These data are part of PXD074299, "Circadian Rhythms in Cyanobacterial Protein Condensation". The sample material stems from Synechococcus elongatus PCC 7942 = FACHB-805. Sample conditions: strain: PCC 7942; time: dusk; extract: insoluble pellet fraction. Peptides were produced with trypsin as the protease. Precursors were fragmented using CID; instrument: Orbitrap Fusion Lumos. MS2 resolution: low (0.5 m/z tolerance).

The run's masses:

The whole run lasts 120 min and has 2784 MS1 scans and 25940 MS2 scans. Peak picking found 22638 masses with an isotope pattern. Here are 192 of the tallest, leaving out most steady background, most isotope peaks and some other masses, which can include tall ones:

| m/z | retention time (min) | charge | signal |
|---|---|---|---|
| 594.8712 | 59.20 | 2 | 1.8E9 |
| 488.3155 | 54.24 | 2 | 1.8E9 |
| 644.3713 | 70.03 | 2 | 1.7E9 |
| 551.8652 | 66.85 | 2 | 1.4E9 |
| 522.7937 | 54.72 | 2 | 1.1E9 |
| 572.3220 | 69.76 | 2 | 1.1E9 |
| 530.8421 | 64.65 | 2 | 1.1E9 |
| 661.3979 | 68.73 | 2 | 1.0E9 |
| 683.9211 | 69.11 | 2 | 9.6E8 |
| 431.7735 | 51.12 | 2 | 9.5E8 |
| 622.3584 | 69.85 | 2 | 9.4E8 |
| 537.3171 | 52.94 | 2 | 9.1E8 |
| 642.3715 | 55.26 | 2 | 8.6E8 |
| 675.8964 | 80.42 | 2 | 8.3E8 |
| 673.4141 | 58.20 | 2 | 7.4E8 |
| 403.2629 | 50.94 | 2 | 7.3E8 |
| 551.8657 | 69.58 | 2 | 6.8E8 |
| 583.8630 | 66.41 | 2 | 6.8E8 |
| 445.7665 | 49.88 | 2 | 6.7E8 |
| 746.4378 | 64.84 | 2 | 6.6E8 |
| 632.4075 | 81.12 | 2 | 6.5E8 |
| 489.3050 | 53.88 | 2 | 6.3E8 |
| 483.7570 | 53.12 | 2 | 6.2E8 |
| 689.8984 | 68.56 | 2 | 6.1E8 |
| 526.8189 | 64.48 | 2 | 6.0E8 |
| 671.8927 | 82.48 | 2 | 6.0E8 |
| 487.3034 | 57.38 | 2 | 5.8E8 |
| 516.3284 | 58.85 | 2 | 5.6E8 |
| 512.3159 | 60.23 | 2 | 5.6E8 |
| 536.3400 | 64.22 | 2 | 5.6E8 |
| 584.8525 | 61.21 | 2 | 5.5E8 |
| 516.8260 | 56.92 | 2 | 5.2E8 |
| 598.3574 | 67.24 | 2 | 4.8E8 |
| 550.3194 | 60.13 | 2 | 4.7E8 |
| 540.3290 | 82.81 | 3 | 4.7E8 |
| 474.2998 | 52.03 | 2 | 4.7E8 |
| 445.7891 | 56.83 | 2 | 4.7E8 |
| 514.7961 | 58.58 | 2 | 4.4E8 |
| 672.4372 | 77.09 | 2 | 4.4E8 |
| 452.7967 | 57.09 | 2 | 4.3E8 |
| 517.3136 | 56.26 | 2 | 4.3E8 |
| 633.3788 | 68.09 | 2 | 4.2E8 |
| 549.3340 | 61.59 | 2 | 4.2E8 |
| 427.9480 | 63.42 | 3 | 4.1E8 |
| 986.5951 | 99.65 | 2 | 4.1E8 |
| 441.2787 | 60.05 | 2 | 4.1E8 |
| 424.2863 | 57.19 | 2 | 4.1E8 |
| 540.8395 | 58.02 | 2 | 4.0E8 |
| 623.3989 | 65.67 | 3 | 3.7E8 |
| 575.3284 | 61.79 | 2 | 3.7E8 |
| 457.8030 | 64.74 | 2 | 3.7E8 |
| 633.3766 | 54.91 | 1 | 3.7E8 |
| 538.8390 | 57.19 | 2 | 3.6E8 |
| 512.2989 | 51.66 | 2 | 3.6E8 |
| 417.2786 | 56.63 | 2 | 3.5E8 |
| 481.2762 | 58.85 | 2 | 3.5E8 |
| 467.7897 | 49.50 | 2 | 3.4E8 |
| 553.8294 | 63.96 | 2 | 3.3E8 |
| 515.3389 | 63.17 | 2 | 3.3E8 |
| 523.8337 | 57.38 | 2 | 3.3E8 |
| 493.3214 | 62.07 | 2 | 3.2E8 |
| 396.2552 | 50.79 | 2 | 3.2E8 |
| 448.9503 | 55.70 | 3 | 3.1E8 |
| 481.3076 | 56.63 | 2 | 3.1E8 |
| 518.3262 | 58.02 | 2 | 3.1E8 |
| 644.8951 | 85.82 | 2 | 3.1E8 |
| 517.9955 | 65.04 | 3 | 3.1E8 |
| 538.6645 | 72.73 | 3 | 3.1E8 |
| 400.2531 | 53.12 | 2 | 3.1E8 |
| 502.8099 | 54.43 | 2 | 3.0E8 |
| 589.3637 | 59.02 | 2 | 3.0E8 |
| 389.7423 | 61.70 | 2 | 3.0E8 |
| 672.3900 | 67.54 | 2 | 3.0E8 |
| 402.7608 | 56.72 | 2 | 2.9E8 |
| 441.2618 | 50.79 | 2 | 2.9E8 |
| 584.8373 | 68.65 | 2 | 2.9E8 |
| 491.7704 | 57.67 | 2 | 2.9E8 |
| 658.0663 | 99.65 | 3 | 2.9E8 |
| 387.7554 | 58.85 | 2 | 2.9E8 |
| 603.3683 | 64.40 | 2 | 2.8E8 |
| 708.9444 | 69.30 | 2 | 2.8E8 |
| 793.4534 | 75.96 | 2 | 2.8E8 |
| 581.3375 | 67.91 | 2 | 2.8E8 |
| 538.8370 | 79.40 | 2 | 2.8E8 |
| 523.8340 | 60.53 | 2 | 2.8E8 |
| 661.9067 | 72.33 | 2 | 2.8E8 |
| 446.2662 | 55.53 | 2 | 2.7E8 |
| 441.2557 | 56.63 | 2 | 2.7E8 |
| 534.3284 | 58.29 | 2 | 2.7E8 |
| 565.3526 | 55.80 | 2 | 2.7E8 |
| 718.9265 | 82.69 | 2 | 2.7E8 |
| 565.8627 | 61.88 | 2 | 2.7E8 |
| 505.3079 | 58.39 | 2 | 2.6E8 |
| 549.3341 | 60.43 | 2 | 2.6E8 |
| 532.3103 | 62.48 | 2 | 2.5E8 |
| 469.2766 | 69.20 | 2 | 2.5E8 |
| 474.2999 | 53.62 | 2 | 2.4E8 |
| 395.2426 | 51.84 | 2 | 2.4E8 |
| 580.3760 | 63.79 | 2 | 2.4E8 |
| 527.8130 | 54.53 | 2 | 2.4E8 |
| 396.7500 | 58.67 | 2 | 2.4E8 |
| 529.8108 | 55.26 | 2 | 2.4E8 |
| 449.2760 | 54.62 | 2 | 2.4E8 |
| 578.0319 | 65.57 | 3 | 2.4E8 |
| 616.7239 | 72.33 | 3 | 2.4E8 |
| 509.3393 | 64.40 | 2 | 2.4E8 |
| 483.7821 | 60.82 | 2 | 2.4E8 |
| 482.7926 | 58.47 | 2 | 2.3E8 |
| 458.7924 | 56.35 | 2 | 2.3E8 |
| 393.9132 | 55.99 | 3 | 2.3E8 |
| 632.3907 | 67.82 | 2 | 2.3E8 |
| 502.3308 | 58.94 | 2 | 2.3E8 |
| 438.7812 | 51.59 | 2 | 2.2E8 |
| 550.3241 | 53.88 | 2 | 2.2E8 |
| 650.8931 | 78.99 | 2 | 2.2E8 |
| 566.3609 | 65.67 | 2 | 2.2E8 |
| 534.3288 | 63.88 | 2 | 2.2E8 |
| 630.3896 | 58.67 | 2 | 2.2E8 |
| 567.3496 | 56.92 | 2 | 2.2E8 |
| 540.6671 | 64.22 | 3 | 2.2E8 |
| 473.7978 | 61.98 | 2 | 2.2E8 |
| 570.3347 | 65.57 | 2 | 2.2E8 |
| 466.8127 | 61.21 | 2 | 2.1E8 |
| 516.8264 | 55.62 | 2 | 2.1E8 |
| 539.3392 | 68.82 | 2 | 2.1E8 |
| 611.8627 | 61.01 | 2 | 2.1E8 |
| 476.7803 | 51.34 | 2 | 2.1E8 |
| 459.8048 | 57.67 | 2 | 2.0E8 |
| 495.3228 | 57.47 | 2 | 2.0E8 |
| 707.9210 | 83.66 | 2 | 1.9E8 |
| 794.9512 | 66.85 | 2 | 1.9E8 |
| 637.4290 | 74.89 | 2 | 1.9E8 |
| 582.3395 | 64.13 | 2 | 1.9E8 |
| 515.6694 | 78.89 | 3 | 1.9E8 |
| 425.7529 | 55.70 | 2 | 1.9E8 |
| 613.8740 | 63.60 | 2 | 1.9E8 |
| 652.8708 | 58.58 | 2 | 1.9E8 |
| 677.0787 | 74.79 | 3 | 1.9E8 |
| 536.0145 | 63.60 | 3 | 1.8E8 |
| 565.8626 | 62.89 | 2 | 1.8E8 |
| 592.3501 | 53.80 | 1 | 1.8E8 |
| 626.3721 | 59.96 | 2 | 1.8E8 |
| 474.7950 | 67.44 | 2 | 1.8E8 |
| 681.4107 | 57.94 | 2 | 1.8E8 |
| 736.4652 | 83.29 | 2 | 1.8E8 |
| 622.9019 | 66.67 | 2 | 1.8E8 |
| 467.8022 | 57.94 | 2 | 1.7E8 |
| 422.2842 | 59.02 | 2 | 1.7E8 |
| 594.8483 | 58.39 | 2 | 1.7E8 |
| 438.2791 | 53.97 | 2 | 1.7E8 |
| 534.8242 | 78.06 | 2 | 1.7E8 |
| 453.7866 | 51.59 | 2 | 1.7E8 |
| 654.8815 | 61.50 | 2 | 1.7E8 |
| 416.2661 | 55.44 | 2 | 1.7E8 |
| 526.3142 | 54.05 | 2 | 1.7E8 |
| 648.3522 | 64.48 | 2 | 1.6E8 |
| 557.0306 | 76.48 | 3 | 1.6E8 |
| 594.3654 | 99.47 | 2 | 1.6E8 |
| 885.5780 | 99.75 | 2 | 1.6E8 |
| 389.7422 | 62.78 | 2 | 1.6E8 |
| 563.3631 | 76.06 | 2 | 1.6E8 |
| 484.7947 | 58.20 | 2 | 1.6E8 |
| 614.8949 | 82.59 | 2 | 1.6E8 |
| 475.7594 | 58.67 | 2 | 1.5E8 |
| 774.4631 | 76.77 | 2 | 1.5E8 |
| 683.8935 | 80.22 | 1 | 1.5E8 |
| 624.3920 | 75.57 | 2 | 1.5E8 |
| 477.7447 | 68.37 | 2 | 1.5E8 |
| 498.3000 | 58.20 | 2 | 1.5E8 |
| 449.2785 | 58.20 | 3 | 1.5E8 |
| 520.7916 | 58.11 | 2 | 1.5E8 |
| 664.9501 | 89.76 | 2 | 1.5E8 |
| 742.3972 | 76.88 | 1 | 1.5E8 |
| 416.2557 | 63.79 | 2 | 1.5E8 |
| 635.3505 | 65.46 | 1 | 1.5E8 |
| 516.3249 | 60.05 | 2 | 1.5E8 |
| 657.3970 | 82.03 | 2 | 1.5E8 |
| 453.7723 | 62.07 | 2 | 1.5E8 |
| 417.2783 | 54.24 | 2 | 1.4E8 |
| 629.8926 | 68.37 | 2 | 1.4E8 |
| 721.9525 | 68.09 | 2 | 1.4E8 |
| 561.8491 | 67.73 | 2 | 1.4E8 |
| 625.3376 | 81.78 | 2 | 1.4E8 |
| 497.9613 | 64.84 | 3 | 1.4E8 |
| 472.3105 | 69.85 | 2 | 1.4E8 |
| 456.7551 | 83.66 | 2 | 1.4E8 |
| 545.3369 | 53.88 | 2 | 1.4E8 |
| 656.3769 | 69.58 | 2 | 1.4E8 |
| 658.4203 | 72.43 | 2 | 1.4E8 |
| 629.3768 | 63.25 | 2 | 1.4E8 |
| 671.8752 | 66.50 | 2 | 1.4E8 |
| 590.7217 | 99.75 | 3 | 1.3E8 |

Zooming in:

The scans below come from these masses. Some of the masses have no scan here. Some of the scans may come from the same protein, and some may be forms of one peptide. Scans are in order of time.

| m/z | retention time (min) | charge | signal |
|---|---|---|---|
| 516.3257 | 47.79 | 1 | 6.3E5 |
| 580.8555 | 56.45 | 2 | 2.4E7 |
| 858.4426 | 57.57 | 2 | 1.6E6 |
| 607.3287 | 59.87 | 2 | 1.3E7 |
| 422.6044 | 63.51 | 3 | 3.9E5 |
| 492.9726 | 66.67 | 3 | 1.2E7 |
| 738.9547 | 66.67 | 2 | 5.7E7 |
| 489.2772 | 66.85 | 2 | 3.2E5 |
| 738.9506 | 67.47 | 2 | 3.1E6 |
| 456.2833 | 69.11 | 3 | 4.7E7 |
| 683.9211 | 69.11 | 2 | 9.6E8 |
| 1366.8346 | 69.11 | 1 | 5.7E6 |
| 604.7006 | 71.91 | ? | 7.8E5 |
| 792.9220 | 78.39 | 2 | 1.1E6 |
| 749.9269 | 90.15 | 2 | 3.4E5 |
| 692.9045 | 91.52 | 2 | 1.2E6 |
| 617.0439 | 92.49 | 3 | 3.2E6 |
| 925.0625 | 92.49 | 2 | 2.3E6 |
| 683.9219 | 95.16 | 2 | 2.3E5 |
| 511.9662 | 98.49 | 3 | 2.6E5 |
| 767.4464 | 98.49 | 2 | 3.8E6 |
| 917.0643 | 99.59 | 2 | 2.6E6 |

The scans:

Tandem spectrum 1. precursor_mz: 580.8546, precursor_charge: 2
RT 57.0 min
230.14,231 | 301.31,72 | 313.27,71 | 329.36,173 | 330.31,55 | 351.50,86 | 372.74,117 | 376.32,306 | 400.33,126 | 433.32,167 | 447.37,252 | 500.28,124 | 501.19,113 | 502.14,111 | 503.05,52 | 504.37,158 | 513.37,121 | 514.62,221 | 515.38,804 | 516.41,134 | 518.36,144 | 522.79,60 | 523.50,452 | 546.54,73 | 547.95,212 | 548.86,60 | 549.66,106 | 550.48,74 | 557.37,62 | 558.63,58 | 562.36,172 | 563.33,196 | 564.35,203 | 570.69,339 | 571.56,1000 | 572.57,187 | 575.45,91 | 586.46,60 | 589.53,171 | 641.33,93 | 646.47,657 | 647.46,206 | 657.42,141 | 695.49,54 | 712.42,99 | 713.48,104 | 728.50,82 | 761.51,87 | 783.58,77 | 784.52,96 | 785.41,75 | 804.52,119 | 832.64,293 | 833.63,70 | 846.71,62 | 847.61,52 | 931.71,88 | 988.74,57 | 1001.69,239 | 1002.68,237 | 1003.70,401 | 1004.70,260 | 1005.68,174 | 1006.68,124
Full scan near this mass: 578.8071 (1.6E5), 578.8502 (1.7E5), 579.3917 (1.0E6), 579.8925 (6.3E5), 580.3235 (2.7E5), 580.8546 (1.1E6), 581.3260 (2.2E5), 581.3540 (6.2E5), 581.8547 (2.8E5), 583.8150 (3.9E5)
Best hit: [TMT6plex]-VADAAAGK[TMT6plex]
Est. probability: 99%
What each peak is:
m/z 301.31: a1
m/z 329.36: b1
m/z 376.32: y1
m/z 400.33: b2
m/z 433.32: y2
m/z 504.37: y3
m/z 515.38: b3
m/z 516.41: b3 iso1
m/z 557.37: y4-H2O
m/z 571.56: p-H2O++
m/z 575.45: y4
m/z 586.46: b4
m/z 646.47: y5
m/z 647.46: y5 iso1
m/z 657.42: b5
m/z 728.50: b6
m/z 761.51: y6
m/z 832.64: y7
m/z 833.63: y7 iso1

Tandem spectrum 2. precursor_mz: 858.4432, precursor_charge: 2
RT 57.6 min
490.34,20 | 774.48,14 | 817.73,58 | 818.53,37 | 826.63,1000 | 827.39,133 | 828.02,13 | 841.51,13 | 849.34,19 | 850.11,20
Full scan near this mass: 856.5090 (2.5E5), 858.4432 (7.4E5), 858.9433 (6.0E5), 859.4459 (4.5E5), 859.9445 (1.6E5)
Best hit: [TMT6plex]-SYGGSNM[Oxidation]GNLGGK[TMT6plex]
Est. probability: 60%
Runners-up: anything else, probability 40%
What each peak is:
m/z 490.34: y3

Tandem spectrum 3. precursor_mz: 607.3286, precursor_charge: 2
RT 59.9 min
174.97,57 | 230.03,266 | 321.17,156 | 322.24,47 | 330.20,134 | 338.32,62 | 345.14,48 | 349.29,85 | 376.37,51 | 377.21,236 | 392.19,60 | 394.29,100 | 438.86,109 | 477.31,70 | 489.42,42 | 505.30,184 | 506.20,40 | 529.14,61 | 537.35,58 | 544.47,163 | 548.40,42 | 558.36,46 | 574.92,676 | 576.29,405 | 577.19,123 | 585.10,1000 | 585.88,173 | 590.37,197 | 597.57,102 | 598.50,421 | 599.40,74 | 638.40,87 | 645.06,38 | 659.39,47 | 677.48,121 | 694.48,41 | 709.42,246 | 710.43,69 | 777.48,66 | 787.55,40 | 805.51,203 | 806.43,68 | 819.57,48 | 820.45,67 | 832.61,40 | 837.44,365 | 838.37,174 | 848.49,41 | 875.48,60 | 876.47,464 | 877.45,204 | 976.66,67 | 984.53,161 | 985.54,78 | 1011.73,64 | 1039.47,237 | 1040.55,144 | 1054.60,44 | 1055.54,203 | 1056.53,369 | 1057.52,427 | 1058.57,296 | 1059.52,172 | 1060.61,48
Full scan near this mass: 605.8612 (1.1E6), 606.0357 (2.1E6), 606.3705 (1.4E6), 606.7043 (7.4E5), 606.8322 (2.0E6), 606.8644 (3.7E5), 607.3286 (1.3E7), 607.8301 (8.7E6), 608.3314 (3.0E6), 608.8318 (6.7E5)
Best hit: [TMT6plex]-FQATQAYR
Est. probability: 99%
What each peak is:
m/z 174.97: y1
m/z 321.17: y2-NH3
m/z 338.32: y2
m/z 349.29: a1
m/z 377.21: b1
m/z 392.19: y3-NH3
m/z 477.31: a2
m/z 505.30: b2
m/z 506.20: b2 iso1
m/z 537.35: y4
m/z 548.40: a3
m/z 558.36: b3-H2O
m/z 576.29: b3
m/z 577.19: b3 iso1
m/z 598.50: p-H2O++
m/z 638.40: y5
m/z 659.39: b4-H2O
m/z 677.48: b4
m/z 709.42: y6
m/z 710.43: y6 iso1
m/z 777.48: a5
m/z 787.55: b5-H2O
m/z 805.51: b5
m/z 806.43: b5 iso1
m/z 820.45: y7-NH3
m/z 837.44: y7
m/z 838.37: y7 iso1
m/z 848.49: a6
m/z 876.47: b6
m/z 877.45: b6 iso1
m/z 1039.47: b7
m/z 1040.55: b7 iso1

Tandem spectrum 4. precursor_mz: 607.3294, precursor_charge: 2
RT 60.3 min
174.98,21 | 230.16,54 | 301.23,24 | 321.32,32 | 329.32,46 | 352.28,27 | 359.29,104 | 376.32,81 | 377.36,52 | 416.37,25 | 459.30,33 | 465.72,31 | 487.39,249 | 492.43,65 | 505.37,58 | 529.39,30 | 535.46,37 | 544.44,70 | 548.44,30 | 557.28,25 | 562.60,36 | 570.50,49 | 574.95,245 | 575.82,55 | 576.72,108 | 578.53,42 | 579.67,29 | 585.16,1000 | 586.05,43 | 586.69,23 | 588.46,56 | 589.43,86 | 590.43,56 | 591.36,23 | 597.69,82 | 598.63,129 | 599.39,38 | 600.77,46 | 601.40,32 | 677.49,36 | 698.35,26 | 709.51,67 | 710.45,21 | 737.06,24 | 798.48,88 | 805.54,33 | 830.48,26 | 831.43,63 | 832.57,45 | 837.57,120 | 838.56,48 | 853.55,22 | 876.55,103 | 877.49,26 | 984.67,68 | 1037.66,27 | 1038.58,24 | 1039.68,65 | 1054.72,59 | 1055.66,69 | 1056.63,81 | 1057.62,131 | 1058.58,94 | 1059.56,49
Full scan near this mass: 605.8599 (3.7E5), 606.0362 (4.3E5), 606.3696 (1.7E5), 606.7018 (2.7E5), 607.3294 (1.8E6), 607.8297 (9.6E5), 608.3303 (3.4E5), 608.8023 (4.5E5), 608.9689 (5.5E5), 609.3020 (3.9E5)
The same precursor as scan 3 and at about the same time. Shared peaks include scan 3's b1, b2, b4, b5, b6, b7, y6 and y7.
Best hit: [TMT6plex]-FQATQAYR
Est. probability: 99%
What each peak is:
m/z 321.32: y2-NH3
m/z 377.36: b1
m/z 487.39: b2-H2O
m/z 505.37: b2
m/z 548.44: a3
m/z 598.63: p-H2O++
m/z 677.49: b4
m/z 709.51: y6
m/z 710.45: y6 iso1
m/z 805.54: b5
m/z 837.57: y7
m/z 838.56: y7 iso1
m/z 876.55: b6
m/z 877.49: b6 iso1
m/z 1039.68: b7

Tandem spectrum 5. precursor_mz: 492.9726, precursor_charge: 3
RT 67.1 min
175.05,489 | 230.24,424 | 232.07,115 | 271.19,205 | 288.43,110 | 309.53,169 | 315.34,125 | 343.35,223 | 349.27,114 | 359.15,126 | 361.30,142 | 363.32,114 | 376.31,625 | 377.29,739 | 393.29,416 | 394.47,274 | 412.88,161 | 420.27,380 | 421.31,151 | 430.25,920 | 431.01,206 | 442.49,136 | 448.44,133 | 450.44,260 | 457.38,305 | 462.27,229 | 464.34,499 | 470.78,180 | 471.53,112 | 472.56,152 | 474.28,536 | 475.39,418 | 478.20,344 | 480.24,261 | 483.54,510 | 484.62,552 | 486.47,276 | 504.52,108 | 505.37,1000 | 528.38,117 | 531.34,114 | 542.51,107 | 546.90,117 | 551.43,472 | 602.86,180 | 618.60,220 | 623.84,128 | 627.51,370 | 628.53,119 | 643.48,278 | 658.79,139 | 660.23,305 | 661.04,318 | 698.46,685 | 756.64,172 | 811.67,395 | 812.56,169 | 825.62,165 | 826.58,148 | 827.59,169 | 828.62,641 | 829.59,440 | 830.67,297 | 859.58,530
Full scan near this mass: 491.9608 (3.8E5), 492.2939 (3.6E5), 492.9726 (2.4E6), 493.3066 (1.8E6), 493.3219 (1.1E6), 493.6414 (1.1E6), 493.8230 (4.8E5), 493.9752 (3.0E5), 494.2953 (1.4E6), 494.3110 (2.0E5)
Best hit: [TMT6plex]-IVSTSAALEK[TMT6plex]
Est. probability: 99%
What each peak is:
m/z 315.34: a1
m/z 343.35: b1
m/z 376.31: y1
m/z 430.25: b7++
m/z 442.49: b2
m/z 505.37: y2
m/z 542.51: b9-H2O++
m/z 551.43: b9++
m/z 618.60: y3
m/z 859.58: b7

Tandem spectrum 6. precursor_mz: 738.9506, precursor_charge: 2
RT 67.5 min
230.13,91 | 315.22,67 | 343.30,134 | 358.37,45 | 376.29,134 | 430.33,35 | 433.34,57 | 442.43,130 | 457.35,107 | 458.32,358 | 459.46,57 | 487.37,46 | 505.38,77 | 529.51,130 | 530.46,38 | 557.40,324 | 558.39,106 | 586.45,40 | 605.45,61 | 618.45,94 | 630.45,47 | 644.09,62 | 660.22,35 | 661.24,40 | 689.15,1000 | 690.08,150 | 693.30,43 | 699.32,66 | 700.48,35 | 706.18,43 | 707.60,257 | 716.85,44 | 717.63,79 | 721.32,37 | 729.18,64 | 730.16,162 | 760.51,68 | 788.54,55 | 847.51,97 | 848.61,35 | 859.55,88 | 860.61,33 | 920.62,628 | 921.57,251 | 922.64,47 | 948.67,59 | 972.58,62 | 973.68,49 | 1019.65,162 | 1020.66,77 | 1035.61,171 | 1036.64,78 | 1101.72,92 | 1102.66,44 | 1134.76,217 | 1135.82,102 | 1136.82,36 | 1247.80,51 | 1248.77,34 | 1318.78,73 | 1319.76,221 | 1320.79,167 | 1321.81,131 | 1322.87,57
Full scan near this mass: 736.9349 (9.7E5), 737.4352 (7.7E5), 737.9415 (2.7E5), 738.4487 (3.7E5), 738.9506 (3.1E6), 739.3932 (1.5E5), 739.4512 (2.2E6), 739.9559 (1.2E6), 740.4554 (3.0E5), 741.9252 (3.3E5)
The same neutral mass as scan 5, at another charge and at about the same time. Shared peaks include scan 5's b1, b2, b7, y1, y2 and y3.
Best hit: [TMT6plex]-IVSTSAALEK[TMT6plex]
Est. probability: 90%
What each peak is:
m/z 315.22: a1
m/z 343.30: b1
m/z 358.37: y1-H2O
m/z 376.29: y1
m/z 442.43: b2
m/z 487.37: y2-H2O
m/z 505.38: y2
m/z 529.51: b3
m/z 530.46: b3 iso1
m/z 618.45: y3
m/z 630.45: b4
m/z 717.63: b5
m/z 730.16: p-H2O++
m/z 788.54: b6
m/z 847.51: y6
m/z 848.61: y6 iso1
m/z 859.55: b7
m/z 860.61: b7 iso1
m/z 948.67: y7
m/z 972.58: b8
m/z 1035.61: y8
m/z 1036.64: y8 iso1
m/z 1101.72: b9
m/z 1102.66: b9 iso1
m/z 1134.76: y9
m/z 1135.82: y9 iso1

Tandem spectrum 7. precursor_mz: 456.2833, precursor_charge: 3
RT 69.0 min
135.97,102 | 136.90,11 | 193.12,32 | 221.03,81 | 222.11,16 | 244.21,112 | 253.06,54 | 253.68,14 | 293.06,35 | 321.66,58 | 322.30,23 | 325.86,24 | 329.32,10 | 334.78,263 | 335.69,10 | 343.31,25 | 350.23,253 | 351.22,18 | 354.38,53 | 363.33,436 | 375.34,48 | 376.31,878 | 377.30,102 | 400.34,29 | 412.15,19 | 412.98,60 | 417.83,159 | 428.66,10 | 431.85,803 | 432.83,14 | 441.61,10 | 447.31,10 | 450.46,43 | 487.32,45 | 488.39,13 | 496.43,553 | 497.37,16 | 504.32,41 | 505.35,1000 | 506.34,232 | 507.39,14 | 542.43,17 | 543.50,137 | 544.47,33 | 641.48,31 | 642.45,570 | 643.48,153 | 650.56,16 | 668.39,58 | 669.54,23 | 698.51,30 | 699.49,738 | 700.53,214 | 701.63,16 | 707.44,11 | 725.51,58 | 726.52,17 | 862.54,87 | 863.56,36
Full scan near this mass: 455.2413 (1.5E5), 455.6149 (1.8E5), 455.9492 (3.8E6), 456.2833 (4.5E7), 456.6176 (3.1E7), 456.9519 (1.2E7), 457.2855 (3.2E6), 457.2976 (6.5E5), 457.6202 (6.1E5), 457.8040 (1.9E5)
Best hit: [TMT6plex]-VTLVGYEK[TMT6plex]
Est. probability: 99%
What each peak is:
m/z 135.97: immonium Y
m/z 321.66: b4++
m/z 334.78: y3++
m/z 350.23: b5++
m/z 354.38: y4-H2O++
m/z 363.33: y4++
m/z 376.31: y1
m/z 377.30: y1 iso1
m/z 412.98: y5++
m/z 431.85: b6++
m/z 496.43: b7++
m/z 505.35: y2
m/z 506.34: y2 iso1
m/z 543.50: b3
m/z 544.47: b3 iso1
m/z 642.45: b4
m/z 643.48: b4 iso1
m/z 668.39: y3
m/z 669.54: y3 iso1
m/z 699.49: b5
m/z 700.53: b5 iso1
m/z 725.51: y4
m/z 726.52: y4 iso1
m/z 862.54: b6
m/z 863.56: b6 iso1

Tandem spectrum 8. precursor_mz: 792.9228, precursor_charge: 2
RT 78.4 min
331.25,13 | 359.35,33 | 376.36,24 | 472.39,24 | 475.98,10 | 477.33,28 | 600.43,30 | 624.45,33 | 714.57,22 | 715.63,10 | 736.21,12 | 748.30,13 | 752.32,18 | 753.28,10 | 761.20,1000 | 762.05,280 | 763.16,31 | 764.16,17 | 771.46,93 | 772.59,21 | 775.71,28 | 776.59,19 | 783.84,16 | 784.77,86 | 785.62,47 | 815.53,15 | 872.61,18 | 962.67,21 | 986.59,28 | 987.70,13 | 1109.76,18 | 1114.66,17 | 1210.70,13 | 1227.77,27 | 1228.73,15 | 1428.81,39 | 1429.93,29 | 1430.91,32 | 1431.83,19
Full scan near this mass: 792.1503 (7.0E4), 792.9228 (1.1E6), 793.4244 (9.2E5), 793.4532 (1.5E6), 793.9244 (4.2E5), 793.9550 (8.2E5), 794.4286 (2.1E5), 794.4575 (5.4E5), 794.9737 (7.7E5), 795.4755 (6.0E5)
Best hit: [TMT6plex]-ATM[Oxidation]TNWLLAYR
Est. probability: 30%
Runners-up: anything else, probability 70%
What each peak is:
m/z 784.77: p-NH3++

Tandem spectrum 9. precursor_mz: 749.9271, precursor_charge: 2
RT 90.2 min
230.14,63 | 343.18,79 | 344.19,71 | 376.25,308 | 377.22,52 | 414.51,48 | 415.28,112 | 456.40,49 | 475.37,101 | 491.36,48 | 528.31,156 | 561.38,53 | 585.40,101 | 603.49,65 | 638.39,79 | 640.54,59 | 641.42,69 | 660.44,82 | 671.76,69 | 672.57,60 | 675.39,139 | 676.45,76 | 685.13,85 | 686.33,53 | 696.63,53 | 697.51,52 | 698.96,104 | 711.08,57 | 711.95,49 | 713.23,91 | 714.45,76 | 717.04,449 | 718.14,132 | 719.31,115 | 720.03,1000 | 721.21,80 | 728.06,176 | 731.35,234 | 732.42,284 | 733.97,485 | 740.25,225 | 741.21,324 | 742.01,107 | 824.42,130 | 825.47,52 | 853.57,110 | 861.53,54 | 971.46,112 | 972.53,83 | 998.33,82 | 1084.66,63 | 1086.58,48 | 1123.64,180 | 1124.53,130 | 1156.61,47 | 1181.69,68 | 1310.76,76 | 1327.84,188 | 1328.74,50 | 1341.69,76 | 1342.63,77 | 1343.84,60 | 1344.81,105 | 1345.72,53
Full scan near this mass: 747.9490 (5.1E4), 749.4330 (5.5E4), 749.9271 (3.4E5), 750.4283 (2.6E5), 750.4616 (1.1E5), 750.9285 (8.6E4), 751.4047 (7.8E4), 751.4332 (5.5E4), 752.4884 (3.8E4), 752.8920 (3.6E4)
Best hit: [TMT6plex]-NALFWFDK[TMT6plex]
Est. probability: 99%
What each peak is:
m/z 344.19: b1
m/z 376.25: y1
m/z 377.22: y1 iso1
m/z 415.28: b2
m/z 491.36: y2
m/z 528.31: b3
m/z 638.39: y3
m/z 675.39: b4
m/z 676.45: b4 iso1
m/z 741.21: p-H2O++
m/z 824.42: y4
m/z 825.47: y4 iso1
m/z 861.53: b5
m/z 971.46: y5
m/z 972.53: y5 iso1
m/z 1084.66: y6
m/z 1123.64: b7
m/z 1124.53: b7 iso1

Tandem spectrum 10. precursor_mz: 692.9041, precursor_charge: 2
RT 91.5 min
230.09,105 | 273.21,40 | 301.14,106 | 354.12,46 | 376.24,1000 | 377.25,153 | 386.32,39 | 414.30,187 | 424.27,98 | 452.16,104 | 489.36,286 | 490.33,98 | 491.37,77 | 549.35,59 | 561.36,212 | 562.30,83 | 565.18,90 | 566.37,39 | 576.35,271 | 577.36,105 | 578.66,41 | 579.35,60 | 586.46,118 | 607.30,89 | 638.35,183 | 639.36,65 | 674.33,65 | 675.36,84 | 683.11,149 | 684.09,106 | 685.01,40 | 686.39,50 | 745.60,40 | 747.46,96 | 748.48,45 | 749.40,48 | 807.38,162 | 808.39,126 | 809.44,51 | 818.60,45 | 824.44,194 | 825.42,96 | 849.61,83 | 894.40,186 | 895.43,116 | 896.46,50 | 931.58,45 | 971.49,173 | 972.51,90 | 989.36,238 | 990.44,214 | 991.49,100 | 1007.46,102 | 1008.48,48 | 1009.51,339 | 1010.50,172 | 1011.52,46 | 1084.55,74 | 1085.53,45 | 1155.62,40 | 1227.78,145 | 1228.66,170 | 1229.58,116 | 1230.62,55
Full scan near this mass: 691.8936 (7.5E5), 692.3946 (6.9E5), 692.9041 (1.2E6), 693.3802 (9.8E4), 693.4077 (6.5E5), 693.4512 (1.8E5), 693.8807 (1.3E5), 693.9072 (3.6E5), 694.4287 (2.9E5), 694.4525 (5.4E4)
Compared with scan 9, the neutral mass is about 114.05 Da lighter. Recurring here: scan 9's y1, y3, y4, y5 and y6. Shifted by that mass: scan 9's b2 to 301.14 (b1 here), b3 to 414.30 (b2 here), b4 to 561.36 (b3 here), b5 to 747.46 (b4 here), b7 to 1009.51 (b6 here).
Best hit: [TMT6plex]-ALFWFDK[TMT6plex]
Est. probability: 99%
What each peak is:
m/z 273.21: a1
m/z 301.14: b1
m/z 376.24: y1
m/z 377.25: y1 iso1
m/z 386.32: a2
m/z 414.30: b2
m/z 561.36: b3
m/z 562.30: b3 iso1
m/z 638.35: y3
m/z 639.36: y3 iso1
m/z 747.46: b4
m/z 748.48: b4 iso1
m/z 807.38: y4-NH3
m/z 824.44: y4
m/z 825.42: y4 iso1
m/z 894.40: b5
m/z 895.43: b5 iso1
m/z 971.49: y5
m/z 972.51: y5 iso1
m/z 1009.51: b6
m/z 1010.50: b6 iso1
m/z 1084.55: y6
m/z 1085.53: y6 iso1

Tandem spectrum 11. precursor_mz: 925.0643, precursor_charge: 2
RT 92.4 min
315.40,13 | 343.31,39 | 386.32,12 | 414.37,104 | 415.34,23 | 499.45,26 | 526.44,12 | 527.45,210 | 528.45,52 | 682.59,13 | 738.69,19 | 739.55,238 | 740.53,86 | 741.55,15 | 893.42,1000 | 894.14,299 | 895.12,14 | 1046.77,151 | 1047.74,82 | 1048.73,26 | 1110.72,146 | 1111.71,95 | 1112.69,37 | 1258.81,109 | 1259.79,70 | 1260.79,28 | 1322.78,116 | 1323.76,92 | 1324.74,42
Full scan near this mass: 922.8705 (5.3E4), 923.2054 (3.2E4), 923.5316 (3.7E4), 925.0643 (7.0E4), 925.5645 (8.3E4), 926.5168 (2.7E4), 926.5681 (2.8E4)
Best hit: [TMT6plex]-LAIPDPIAM[Oxidation]PALLLR
Est. probability: 90%
What each peak is:
m/z 315.40: a1
m/z 343.31: b1
m/z 386.32: a2
m/z 414.37: b2
m/z 499.45: a3
m/z 527.45: b3
m/z 528.45: b3 iso1
m/z 682.59: y6
m/z 739.55: b5
m/z 740.53: b5 iso1
m/z 1110.72: y10
m/z 1111.71: y10 iso1
m/z 1322.78: y12
m/z 1323.76: y12 iso1

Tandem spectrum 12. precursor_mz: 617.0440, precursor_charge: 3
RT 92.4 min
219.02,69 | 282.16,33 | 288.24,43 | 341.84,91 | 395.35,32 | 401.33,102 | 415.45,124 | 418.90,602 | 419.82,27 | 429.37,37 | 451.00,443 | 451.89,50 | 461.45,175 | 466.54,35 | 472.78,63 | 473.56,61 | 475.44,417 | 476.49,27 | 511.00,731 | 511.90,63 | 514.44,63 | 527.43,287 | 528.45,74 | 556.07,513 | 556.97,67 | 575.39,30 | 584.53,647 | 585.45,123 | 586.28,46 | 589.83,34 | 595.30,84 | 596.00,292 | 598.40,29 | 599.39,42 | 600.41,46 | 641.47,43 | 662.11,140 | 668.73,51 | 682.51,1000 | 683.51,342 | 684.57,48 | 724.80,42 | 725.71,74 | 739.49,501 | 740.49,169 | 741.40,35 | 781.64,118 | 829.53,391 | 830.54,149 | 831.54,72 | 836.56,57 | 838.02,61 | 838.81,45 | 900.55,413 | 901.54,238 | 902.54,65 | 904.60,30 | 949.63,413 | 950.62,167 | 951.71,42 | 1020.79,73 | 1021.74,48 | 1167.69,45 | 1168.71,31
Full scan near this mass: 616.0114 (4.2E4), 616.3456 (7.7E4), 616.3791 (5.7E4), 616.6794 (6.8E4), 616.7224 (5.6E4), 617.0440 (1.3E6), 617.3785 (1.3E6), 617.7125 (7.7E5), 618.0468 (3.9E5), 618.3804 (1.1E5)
The same neutral mass as scan 11, in a different charge state and at about the same time. The peaks in common include scan 11's b3, b5 and y6.
Best hit: [TMT6plex]-LAIPDPIAM[Oxidation]PALLLR
Est. probability: 99%
What each peak is:
m/z 288.24: y2
m/z 341.84: y6++
m/z 401.33: y3
m/z 415.45: y7++
m/z 418.90: b6++
m/z 451.00: y8++
m/z 475.44: b7++
m/z 511.00: b8++
m/z 514.44: y4
m/z 527.43: b3
m/z 528.45: b3 iso1
m/z 556.07: y10++
m/z 575.39: b9-H2O++
m/z 584.53: b9++
m/z 585.45: y5
m/z 586.28: y5 iso1
m/z 662.11: y12++
m/z 682.51: y6
m/z 683.51: y6 iso1
m/z 739.49: b5
m/z 740.49: b5 iso1
m/z 781.64: b13++
m/z 829.53: y7
m/z 830.54: y7 iso1
m/z 836.56: b6
m/z 838.02: b14++
m/z 900.55: y8
m/z 901.54: y8 iso1
m/z 949.63: b7
m/z 950.62: b7 iso1
m/z 1020.79: b8
m/z 1021.74: b8 iso1
m/z 1167.69: b9
m/z 1168.71: b9 iso1

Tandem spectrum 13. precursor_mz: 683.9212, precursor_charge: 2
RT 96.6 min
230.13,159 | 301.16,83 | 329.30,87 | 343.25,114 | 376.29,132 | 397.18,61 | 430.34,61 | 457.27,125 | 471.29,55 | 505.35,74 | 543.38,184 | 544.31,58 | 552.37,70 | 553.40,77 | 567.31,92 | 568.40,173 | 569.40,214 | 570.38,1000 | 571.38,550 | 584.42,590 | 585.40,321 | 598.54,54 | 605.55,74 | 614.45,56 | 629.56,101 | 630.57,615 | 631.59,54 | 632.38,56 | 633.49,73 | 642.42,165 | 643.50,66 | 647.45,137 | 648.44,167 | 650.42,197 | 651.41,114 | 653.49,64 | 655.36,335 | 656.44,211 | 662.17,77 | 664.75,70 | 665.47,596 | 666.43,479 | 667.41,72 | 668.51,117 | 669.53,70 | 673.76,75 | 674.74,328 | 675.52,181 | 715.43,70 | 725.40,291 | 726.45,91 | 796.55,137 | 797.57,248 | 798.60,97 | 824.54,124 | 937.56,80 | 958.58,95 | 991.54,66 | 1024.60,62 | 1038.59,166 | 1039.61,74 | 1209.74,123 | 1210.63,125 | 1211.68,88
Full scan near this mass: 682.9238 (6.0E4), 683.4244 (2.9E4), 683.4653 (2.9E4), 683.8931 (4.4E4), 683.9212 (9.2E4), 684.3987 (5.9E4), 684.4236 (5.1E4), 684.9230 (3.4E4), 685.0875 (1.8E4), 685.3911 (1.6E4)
Same neutral mass as scan 7, in a different charge state, but 28 min later. Shared peaks include scan 7's b3, b4, y1, y2, y3 and y4.
Best hit: [TMT6plex]-VTLVGYEK[TMT6plex]
Est. probability: 99%
What each peak is:
m/z 301.16: a1
m/z 329.30: b1
m/z 376.29: y1
m/z 430.34: b2
m/z 505.35: y2
m/z 543.38: b3
m/z 544.31: b3 iso1
m/z 614.45: a4
m/z 642.42: b4
m/z 643.50: b4 iso1
m/z 650.42: y3-H2O
m/z 668.51: y3
m/z 674.74: p-H2O++
m/z 725.40: y4
m/z 726.45: y4 iso1
m/z 824.54: y5
m/z 937.56: y6
m/z 991.54: b7
m/z 1038.59: y7
m/z 1039.61: y7 iso1

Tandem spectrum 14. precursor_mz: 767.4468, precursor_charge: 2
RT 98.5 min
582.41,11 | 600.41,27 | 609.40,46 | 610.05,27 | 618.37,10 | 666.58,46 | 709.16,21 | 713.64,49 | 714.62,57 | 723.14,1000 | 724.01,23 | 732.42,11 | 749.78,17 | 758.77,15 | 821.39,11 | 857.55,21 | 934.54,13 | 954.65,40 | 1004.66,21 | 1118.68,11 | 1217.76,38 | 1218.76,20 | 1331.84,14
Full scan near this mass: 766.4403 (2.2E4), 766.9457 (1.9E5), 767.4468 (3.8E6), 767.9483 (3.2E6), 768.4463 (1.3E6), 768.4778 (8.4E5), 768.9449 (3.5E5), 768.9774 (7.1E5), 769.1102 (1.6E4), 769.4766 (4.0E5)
Best hit: [TMT6plex]-IGSLLGSFNVNIA
Est. probability: 90%
What each peak is:
m/z 582.41: b4-H2O
m/z 600.41: b4
m/z 713.64: b5
m/z 857.55: b7
m/z 1004.66: b8
m/z 1118.68: b9
m/z 1217.76: b10
m/z 1218.76: b10 iso1
m/z 1331.84: b11

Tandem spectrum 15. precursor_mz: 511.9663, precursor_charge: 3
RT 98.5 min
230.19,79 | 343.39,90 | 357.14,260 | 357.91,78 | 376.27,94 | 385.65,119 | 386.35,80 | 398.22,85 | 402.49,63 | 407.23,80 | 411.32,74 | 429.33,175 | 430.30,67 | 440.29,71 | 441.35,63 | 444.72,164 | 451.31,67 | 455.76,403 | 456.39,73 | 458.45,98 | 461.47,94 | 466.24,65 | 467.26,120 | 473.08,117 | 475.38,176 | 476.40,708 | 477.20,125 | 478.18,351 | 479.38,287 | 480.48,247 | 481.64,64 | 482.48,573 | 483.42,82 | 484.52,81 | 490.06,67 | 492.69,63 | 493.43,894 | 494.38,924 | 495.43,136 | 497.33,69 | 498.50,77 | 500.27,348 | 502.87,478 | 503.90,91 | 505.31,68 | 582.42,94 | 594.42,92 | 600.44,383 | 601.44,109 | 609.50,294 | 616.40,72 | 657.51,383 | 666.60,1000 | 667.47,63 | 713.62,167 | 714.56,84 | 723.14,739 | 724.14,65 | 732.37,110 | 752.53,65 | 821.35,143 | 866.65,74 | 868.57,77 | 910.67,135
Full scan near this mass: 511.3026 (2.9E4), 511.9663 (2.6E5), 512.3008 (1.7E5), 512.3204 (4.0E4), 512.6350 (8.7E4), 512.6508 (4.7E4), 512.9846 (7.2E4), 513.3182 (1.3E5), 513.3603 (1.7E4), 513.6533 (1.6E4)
Best hit: [TMT6plex]-IGSLLGSFNVNIA
Est. probability: 85%
Runners-up: anything else, probability 15%
What each peak is:
m/z 343.39: b1
m/z 385.65: b6++
m/z 398.22: y4-H2O
m/z 429.33: b7++
m/z 502.87: b8++
m/z 582.42: b4-H2O
m/z 600.44: b4
m/z 601.44: b4 iso1
m/z 609.50: b10++
m/z 657.51: b11-H2O++
m/z 666.60: b11++
m/z 713.62: b5
m/z 714.56: b5 iso1
m/z 723.14: b12++
m/z 752.53: b6-H2O
m/z 821.35: y8

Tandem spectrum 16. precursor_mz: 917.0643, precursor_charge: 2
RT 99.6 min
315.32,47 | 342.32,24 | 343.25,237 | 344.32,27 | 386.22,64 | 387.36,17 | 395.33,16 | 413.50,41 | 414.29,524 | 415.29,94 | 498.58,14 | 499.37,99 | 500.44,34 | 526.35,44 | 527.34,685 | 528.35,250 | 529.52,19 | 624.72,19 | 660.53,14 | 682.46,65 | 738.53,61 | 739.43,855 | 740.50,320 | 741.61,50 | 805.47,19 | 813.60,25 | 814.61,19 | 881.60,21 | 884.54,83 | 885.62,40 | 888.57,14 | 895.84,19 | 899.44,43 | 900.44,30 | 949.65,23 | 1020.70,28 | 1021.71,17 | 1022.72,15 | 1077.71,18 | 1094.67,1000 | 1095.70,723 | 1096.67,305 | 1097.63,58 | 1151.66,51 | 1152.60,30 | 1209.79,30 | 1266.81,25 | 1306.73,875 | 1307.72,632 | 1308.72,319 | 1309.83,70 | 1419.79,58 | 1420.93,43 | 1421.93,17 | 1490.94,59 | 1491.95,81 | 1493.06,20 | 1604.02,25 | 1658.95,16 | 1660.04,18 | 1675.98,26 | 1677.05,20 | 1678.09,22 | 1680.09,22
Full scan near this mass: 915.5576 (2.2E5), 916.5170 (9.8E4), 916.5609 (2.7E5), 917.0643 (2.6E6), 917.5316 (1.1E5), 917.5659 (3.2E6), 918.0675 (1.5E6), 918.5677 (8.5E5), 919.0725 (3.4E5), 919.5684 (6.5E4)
Against scan 12, the neutral mass is about 16.00 Da lighter. Recurring here: that scan's b3, b5, b7, b8 and y6. Shifted by that mass: scan 12's b9 to 1151.66, y7 to 813.60, y8 to 884.54.
Best hit: [TMT6plex]-LAIPDPIAMPALLLR
Est. probability: 99%
What each peak is:
m/z 315.32: a1
m/z 343.25: b1
m/z 386.22: a2
m/z 414.29: b2
m/z 415.29: b2 iso1
m/z 499.37: a3
m/z 527.34: b3
m/z 528.35: b3 iso1
m/z 682.46: y6
m/z 739.43: b5
m/z 740.50: b5 iso1
m/z 813.60: y7
m/z 884.54: y8
m/z 885.62: y8 iso1
m/z 949.65: b7
m/z 1020.70: b8
m/z 1021.71: b8 iso1
m/z 1094.67: y10
m/z 1095.70: y10 iso1
m/z 1151.66: b9
m/z 1152.60: b9 iso1
m/z 1209.79: y11
m/z 1306.73: y12
m/z 1307.72: y12 iso1
m/z 1419.79: y13
m/z 1420.93: y13 iso1
m/z 1490.94: y14

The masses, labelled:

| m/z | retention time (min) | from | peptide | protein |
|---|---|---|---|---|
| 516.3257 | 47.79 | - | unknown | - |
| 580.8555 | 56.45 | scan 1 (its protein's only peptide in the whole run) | [TMT6plex]-VADAAAGK[TMT6plex] | FAD-dependent thymidylate synthase (Q31PE5) (rests on one peptide) |
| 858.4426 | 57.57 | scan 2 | [TMT6plex]-SYGGSNM[Oxidation]GNLGGK[TMT6plex] (uncertain) | glgB, if the peptide is right |
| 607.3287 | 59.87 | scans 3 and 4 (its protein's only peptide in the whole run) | [TMT6plex]-FQATQAYR | atpC (rests on one peptide) |
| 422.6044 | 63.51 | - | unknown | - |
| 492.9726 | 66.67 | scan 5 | [TMT6plex]-IVSTSAALEK[TMT6plex] | rplD |
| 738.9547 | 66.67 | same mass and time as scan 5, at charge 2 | [TMT6plex]-IVSTSAALEK[TMT6plex] | rplD |
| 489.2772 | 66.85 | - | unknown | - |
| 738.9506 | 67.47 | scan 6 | [TMT6plex]-IVSTSAALEK[TMT6plex] | rplD |
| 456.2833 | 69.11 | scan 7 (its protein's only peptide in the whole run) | [TMT6plex]-VTLVGYEK[TMT6plex] | ccmK2 (rests on one peptide) |
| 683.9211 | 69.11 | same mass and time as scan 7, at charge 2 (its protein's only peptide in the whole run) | [TMT6plex]-VTLVGYEK[TMT6plex] | ccmK2 (rests on one peptide) |
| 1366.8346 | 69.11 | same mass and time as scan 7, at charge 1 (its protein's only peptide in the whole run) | [TMT6plex]-VTLVGYEK[TMT6plex] | ccmK2 (rests on one peptide) |
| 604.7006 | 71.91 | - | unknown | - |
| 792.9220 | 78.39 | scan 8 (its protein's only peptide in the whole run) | [TMT6plex]-ATM[Oxidation]TNWLLAYR (only a guess) | DUF1823 domain-containing protein (Q31RK1), if the peptide is right (rests on one peptide) |
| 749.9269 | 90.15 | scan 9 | [TMT6plex]-NALFWFDK[TMT6plex] | glgB |
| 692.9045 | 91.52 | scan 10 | [TMT6plex]-ALFWFDK[TMT6plex] | glgB |
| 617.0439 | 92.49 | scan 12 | [TMT6plex]-LAIPDPIAM[Oxidation]PALLLR | nrtC |
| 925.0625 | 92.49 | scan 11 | [TMT6plex]-LAIPDPIAM[Oxidation]PALLLR | nrtC |
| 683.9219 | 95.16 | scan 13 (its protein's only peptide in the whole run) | [TMT6plex]-VTLVGYEK[TMT6plex] | ccmK2 (rests on one peptide) |
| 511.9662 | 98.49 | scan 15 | [TMT6plex]-IGSLLGSFNVNIA | D-3-phosphoglycerate dehydrogenase (Q31N38) |
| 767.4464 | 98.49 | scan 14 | [TMT6plex]-IGSLLGSFNVNIA | D-3-phosphoglycerate dehydrogenase (Q31N38) |
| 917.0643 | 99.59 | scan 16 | [TMT6plex]-LAIPDPIAMPALLLR | nrtC |

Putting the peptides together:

- Scans 9 and 10: 2 peptides of 1,4-alpha-glucan branching enzyme GlgB (glgB, P16954). These scans cover residues 424-431 of its 774 residues. Scan 2 may belong here too.